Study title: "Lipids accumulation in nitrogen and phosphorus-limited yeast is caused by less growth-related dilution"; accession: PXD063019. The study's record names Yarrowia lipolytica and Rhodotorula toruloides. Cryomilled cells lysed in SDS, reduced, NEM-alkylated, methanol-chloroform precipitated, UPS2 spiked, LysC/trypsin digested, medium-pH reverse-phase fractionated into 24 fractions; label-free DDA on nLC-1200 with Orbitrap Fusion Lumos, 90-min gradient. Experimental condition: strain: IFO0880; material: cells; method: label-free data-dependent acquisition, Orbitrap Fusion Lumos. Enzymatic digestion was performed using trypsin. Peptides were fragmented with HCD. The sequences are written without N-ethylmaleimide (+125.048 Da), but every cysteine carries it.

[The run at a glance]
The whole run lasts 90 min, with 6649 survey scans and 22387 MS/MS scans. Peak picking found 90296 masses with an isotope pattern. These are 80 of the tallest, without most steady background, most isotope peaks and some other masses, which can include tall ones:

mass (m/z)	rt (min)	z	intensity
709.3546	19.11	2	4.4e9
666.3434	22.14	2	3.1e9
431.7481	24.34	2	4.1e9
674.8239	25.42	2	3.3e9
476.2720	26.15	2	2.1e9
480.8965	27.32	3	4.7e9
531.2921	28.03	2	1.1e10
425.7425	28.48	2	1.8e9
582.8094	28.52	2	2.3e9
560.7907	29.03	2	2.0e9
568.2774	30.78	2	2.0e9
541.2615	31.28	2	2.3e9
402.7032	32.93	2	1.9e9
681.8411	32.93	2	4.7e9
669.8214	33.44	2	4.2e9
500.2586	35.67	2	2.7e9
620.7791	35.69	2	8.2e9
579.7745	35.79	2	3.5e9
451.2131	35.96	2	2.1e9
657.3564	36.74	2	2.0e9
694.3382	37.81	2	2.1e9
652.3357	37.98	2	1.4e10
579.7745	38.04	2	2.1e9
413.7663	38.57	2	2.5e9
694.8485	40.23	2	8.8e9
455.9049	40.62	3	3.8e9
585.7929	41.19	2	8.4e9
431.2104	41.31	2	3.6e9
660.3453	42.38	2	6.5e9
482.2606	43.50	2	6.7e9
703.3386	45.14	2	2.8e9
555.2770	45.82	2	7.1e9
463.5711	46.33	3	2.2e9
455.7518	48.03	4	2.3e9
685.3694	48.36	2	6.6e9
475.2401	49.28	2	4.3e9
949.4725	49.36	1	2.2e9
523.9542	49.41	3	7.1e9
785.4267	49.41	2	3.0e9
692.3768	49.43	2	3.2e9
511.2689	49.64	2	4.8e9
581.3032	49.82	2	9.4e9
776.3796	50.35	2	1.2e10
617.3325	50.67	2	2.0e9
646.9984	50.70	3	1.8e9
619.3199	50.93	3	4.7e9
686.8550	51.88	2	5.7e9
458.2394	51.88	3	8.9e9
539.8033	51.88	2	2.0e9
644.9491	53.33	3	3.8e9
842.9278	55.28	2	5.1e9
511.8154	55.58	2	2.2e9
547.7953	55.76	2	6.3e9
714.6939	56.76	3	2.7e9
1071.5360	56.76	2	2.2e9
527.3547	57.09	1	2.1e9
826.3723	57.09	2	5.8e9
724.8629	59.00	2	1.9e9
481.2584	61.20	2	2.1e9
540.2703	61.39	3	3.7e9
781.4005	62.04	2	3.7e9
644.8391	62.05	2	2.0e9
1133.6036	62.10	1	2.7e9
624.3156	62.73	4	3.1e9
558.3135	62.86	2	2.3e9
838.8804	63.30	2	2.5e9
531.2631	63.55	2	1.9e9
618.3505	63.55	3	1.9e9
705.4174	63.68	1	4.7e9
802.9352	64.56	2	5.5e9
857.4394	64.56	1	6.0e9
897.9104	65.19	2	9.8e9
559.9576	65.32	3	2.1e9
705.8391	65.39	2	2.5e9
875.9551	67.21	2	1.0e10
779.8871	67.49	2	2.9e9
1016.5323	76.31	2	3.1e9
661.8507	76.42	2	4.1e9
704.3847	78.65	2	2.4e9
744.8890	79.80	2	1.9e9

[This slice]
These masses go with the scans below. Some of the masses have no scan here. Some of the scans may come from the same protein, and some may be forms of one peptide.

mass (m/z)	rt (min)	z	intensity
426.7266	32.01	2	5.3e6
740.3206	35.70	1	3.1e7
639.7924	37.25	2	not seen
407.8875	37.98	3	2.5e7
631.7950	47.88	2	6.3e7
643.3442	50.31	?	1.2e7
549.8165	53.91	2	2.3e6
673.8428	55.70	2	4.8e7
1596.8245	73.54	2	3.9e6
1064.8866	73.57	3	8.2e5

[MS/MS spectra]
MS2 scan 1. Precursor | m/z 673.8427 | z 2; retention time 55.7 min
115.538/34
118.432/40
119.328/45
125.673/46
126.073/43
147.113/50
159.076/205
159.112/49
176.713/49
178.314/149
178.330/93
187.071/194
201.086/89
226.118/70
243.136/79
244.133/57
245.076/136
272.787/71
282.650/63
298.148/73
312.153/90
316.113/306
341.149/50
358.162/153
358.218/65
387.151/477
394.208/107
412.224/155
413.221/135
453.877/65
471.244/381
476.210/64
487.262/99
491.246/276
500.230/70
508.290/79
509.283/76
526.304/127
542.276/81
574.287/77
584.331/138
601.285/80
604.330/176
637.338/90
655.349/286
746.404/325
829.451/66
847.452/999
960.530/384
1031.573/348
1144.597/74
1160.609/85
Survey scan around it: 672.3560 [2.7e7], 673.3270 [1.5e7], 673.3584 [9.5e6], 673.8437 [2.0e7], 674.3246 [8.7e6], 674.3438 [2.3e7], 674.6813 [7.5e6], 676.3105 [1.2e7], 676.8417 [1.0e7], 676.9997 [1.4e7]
Peptide candidates:
1. DAEAITAAIGSAEK (99%)
Annotation: y1 (147.113), a2 (159.076), b2 (187.071), int. AE (201.086), b3 (316.113), b4 (387.151), y5 (491.246), b5 (500.230), b6 (601.285), y6 (604.330), y8 (746.404), y9 (847.452), y10 (960.530), y11 (1031.573), y12 (1160.609)

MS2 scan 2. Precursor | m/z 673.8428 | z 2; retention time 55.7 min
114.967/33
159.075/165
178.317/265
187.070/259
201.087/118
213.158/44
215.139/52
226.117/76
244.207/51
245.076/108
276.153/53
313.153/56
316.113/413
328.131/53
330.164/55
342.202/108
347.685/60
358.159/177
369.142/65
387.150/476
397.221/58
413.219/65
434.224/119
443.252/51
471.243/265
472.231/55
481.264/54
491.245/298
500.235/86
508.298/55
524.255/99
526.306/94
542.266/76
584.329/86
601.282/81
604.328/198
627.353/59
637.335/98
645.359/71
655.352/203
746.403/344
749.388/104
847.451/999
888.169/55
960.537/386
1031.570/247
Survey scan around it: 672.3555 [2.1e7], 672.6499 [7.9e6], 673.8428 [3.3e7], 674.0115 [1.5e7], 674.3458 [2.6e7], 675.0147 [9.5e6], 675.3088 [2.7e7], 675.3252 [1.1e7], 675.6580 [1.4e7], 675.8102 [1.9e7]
The same precursor as scan 1 and at about the same time. Recurring here: scan 1's b5, b6, y5, y6, y8, y9, y10 and y11.
Peptide candidates:
1. DAEAITAAIGSAEK (99%)
Annotation: a2 (159.075), b2 (187.070), int. AE (201.087), int. IT (215.139), y2 (276.153), b3 (316.113), y3-NH3 (330.164), b4-H2O (369.142), b4 (387.150), y4 (434.224), y5 (491.245), b5 (500.235), b6 (601.282), y6 (604.328), y8 (746.403), y9 (847.451), y10 (960.537), y11 (1031.570)

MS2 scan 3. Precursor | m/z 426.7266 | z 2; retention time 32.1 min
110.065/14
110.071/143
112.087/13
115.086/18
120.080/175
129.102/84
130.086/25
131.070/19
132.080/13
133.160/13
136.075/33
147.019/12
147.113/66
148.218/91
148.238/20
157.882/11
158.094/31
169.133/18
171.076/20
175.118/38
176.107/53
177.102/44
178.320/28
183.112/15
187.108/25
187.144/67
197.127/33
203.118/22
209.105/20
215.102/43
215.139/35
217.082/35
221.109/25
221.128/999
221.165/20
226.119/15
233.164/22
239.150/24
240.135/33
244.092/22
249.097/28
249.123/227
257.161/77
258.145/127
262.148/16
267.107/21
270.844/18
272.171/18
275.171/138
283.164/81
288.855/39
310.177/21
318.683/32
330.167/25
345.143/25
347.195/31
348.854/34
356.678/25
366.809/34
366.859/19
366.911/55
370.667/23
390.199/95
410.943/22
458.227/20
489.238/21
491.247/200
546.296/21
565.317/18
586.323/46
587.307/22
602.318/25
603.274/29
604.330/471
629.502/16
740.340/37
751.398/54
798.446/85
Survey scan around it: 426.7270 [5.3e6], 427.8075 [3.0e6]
Peptide candidates:
1. TFLTDQK (95%)
Annotation: F immonium (120.080), y1-H2O (129.102), y1-NH3 (130.086), y1 (147.113), int. LT-CO (187.144), int. LT-H2O (197.127), int. LT (215.139), int. TD (217.082), a2 (221.128), int. DQ (244.092), b2 (249.123), y2-H2O (257.161), y2-NH3 (258.145), y2 (275.171), int. LTD (330.167), int. TDQ (345.143), y3 (390.199), int. LTDQ (458.227), y4 (491.247), y5-H2O (586.323), y5-NH3 (587.307), y5 (604.330), y6 (751.398)

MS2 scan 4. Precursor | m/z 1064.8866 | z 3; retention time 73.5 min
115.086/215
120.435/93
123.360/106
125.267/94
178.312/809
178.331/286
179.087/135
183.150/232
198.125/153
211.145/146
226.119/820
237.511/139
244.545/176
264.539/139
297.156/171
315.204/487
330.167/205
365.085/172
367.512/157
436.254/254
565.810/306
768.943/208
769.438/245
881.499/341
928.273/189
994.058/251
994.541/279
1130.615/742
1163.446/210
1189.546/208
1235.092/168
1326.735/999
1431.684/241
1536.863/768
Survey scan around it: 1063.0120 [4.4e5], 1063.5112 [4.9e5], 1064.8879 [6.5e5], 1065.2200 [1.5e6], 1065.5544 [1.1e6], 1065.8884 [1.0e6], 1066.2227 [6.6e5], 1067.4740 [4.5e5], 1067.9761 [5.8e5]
Peptide candidates:
1. TLDFPAQSASSTPQPQPLPVPTASTSSAIPAK (60%)
Annotation: int. PL-CO (183.150), int. PQ-CO (198.125), int. PL (211.145), int. PQ (226.119), int. PAQ (297.156), y3 (315.204), b3 (330.167), y12^2+ (565.810), y16^2+ (768.943), y16^2+ isotope (769.438), y18^2+ (881.499), y20^2+ (994.058), y12 (1130.615), b12-NH3 (1189.546), y14 (1326.735), b14 (1431.684), y16 (1536.863)

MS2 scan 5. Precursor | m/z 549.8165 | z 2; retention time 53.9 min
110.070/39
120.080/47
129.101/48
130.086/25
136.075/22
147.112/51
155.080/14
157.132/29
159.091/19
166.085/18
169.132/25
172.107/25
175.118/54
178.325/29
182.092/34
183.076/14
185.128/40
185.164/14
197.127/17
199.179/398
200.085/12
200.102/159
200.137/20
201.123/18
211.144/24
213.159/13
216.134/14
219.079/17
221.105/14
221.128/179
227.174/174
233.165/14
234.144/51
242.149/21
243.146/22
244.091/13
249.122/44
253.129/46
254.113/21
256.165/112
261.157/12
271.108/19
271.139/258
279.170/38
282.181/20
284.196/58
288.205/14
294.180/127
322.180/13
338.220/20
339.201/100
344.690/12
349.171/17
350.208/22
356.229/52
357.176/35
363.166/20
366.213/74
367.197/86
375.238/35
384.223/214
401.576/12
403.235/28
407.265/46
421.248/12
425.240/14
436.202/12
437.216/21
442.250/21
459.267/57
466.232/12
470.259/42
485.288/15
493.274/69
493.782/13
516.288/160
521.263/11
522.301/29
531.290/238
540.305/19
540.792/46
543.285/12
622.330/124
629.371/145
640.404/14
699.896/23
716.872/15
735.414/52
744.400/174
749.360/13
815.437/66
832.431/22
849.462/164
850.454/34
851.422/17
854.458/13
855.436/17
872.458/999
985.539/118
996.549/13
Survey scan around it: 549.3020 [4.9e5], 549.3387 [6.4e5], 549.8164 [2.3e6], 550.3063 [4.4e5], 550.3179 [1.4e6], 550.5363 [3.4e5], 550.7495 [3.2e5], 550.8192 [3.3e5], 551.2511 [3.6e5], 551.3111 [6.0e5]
Peptide candidates:
1. ILGADIGNGIR (99%)
Annotation: y1 (175.118), a2 (199.179), b2 (227.174), int. LGA (242.149), int. GAD (244.091), b3 (284.196), y2 (288.205), int. LGAD (357.176), y4 (459.267), b5 (470.259), y10^2+ (493.274), y5 (516.288), y6 (629.371), y7 (744.400), y8 (815.437), y9-NH3 (855.436), y9 (872.458), y10 (985.539)

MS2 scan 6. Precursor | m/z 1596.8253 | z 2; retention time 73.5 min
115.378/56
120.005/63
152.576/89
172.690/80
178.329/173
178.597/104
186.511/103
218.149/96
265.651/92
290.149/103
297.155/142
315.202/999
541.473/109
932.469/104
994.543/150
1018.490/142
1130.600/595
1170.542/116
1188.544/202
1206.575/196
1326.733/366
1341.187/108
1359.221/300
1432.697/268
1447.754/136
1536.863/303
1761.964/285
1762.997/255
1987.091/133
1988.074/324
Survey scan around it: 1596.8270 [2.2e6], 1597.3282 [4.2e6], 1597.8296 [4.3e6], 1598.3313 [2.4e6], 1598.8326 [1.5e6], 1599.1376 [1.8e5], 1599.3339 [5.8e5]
Peptide candidates:
1. TLDFPAQSASSTPQPQPLPVPTASTSSAIPAK (90%)
Annotation: y2 (218.149), int. PAQ (297.155), y3 (315.202), b10 (1018.490), y12 (1130.600), b12-H2O (1188.544), b12 (1206.575), y14 (1326.733), y16 (1536.863), y18 (1761.964), y20 (1987.091)

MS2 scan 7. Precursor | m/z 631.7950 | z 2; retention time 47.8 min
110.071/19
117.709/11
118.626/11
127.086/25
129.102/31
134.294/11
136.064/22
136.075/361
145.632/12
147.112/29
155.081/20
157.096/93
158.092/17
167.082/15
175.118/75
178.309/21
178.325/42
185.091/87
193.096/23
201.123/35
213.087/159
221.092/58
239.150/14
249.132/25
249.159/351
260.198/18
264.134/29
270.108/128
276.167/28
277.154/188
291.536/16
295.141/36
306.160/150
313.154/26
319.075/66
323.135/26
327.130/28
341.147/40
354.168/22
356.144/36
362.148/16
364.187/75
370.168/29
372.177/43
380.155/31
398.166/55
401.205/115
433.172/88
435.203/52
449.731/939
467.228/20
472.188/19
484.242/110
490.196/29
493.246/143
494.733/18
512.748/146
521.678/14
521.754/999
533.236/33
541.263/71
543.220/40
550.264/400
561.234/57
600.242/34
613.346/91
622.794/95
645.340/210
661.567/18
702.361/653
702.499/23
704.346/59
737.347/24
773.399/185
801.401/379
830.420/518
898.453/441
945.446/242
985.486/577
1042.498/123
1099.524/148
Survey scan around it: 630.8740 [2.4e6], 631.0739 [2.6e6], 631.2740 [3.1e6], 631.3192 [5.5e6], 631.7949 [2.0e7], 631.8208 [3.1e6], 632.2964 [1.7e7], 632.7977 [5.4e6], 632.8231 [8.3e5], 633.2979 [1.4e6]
Peptide candidates:
1. YGPDGAGPLEMR (99%)
Annotation: int. GP-CO (127.086), Y immonium (136.075), int. GP (155.081), y1-NH3 (158.092), y1 (175.118), int. PD-CO (185.091), a2 (193.096), int. PD (213.087), b2 (221.092), int. GPD (270.108), y2 (306.160), int. GPDG (327.130), int. PDGA (341.147), int. PDGAG (398.166), b4 (433.172), y3 (435.203), b5-H2O (472.188), b5 (490.196), y10-H2O^2+ (512.748), y10^2+ (521.754), a6 (533.236), y11-H2O^2+ (541.263), b6-H2O (543.220), y11^2+ (550.264), b6 (561.234), b7-H2O (600.242), p-H2O^2+ (622.794), y5 (645.340), y6 (702.361), y7 (773.399), y8 (830.420), y9 (945.446), y10 (1042.498), y11 (1099.524)
Apparently also in the isolation window: YLSPPNQWTR, charge 2, m/z 631.32; its peaks: y2 (276.167), b2 (277.154), b3 (364.187), y5 (704.346), y6 (801.401), y7 (898.453), y8 (985.486)

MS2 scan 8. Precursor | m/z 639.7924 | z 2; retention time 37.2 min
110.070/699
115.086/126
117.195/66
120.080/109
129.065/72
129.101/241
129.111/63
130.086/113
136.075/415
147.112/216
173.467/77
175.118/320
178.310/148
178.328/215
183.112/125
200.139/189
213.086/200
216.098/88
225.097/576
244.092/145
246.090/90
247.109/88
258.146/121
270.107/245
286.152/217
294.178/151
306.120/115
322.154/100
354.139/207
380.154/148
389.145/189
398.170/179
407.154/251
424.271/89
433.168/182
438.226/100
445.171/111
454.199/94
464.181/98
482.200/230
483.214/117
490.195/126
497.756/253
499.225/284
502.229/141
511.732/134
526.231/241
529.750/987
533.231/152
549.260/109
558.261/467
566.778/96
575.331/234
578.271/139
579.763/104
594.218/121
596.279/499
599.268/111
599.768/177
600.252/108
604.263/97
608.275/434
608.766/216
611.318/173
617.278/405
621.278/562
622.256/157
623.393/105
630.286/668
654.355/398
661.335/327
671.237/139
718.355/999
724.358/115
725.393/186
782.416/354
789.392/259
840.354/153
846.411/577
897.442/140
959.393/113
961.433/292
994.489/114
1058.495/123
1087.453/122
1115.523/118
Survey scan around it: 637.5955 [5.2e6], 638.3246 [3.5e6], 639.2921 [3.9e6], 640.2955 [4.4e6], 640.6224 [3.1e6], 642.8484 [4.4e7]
Compared with scan 7, the neutral mass is about 15.99 Da heavier. Recurring here: that scan's b4, b5 and y1. Shifted by that mass: scan 7's y2 to 322.154, y5 to 661.335, y6 to 718.355, y7 to 789.392, y8 to 846.411.
Peptide candidates:
1. YGPDGAGPLEM[Oxidation]R (99%)
Annotation: Y immonium (136.075), y1 (175.118), int. DGA (244.092), int. GPD (270.107), y2 (322.154), b4 (433.168), b5 (490.195), y10^2+ (529.750), y11-H2O^2+ (549.260), y11^2+ (558.261), y6-CH4SO (654.355), y5 (661.335), y6 (718.355), y7-CH4SO (725.393), y8-CH4SO (782.416), y7 (789.392), y8 (846.411), y9-CH4SO (897.442), y9 (961.433), y10-CH4SO (994.489), y10 (1058.495), y11 (1115.523)

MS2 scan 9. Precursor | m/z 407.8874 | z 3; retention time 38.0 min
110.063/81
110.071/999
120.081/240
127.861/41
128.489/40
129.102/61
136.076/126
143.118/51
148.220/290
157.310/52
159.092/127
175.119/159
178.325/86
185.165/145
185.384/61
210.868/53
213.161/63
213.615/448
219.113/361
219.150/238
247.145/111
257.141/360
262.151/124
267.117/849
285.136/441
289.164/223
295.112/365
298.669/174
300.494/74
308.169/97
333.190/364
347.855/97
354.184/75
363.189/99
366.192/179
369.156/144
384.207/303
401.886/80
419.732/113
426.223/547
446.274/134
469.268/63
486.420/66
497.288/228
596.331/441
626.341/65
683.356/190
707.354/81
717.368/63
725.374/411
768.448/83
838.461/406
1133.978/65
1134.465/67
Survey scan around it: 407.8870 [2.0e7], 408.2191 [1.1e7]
Peptide candidates:
1. HFVLEGLHNR (99%)
Annotation: H immonium (110.071), F immonium (120.081), y1 (175.119), int. VL-CO (185.165), int. VL (213.161), y3^2+ (213.615), int. FV-CO (219.150), int. FV (247.145), a2 (257.141), b2 (285.136), y2 (289.164), y5^2+ (298.669), y6-H2O^2+ (354.184), y6^2+ (363.189), b3-H2O (366.192), b3 (384.207), p-H2O^3+ (401.886), y7^2+ (419.732), y3 (426.223), y8^2+ (469.268), b4 (497.288), y5 (596.331), b5 (626.341), b6 (683.356), y6 (725.374), y7 (838.461)

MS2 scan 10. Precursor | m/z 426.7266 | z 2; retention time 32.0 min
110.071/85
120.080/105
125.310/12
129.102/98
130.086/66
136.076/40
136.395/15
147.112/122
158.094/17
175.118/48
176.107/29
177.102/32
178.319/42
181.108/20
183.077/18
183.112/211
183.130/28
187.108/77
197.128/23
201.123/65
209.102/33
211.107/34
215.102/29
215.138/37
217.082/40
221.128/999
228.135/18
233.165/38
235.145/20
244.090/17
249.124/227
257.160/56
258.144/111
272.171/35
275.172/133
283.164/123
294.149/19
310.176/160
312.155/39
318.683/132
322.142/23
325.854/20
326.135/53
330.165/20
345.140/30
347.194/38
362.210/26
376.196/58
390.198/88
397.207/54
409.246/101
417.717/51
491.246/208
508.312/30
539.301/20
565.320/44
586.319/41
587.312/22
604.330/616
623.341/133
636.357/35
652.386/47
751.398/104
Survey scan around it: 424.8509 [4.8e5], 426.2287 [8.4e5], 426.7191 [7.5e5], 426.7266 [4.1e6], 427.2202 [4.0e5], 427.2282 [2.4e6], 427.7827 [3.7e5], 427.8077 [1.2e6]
Same precursor as scan 3 and at about the same time. Shared peaks include that scan's b2, y1, y2, y3, y4, y5 and y6.
Peptide candidates:
1. TFLTDQK (98%)
Annotation: F immonium (120.080), y1-H2O (129.102), y1-NH3 (130.086), y1 (147.112), int. LT-H2O (197.128), int. LT (215.138), int. TD (217.082), a2 (221.128), b2 (249.124), y2-H2O (257.160), y2-NH3 (258.144), y2 (275.172), int. LTD-H2O (312.155), int. LTD (330.165), int. TDQ (345.140), b3 (362.210), y3 (390.198), p-H2O^2+ (417.717), y4 (491.246), y5-H2O (586.319), y5 (604.330), y6 (751.398)

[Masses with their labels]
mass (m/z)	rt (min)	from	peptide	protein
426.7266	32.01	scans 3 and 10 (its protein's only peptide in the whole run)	TFLTDQK	Uncharacterized protein (A0A0K3C9V5) (rests on one peptide)
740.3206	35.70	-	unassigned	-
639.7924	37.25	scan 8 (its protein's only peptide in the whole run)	YGPDGAGPLEM[Oxidation]R	Uncharacterized protein (A0A0K3CG64) (rests on one peptide)
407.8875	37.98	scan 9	HFVLEGLHNR	BY PROTMAP: gi|472580822|gb|EMS18595.1| Zn(2)-C6 fungal-type transcription factor [Rhodosporidium toruloides NP11] gi|647399857|emb|CDR44829.1| RHTO0S10e01442g1_1 [Rhodosporidium toruloides] (A0A0K3C8D4)
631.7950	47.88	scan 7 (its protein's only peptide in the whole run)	YGPDGAGPLEMR	Uncharacterized protein (A0A0K3CG64) (rests on one peptide)
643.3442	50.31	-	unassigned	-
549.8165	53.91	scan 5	ILGADIGNGIR	FGENESH: predicted gene_12.71 protein (A0A0K3CNK4)
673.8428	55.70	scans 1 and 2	DAEAITAAIGSAEK	FGENESH: predicted gene_12.71 protein (A0A0K3CNK4)
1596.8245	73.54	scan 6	TLDFPAQSASSTPQPQPLPVPTASTSSAIPAK	BY PROTMAP: gi|472580822|gb|EMS18595.1| Zn(2)-C6 fungal-type transcription factor [Rhodosporidium toruloides NP11] gi|647399857|emb|CDR44829.1| RHTO0S10e01442g1_1 [Rhodosporidium toruloides] (A0A0K3C8D4)
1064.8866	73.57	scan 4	TLDFPAQSASSTPQPQPLPVPTASTSSAIPAK (uncertain)	BY PROTMAP: gi|472580822|gb|EMS18595.1| Zn(2)-C6 fungal-type transcription factor [Rhodosporidium toruloides NP11] gi|647399857|emb|CDR44829.1| RHTO0S10e01442g1_1 [Rhodosporidium toruloides] (A0A0K3C8D4), if the peptide is right

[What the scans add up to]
- Scans 1, 2 and 5: 2 peptides of FGENESH: predicted gene_12.71 protein (FGENESH: predicted gene_12.71, A0A0K3CNK4). These scans cover residues 313-326 and 368-378 of its 594 residues.
- Scans 6 and 9: 2 peptides of BY PROTMAP: gi|472580822|gb|EMS18595.1| Zn(2)-C6 fungal-type transcription factor [Rhodosporidium toruloides NP11] gi|647399857|emb|CDR44829.1| RHTO0S10e01442g1_1 [Rhodosporidium toruloides] (FGENESH: predicted gene_3.291, A0A0K3C8D4). These scans cover residues 7-38 and 659-668 of its 1038 residues. Scan 4 may belong here too.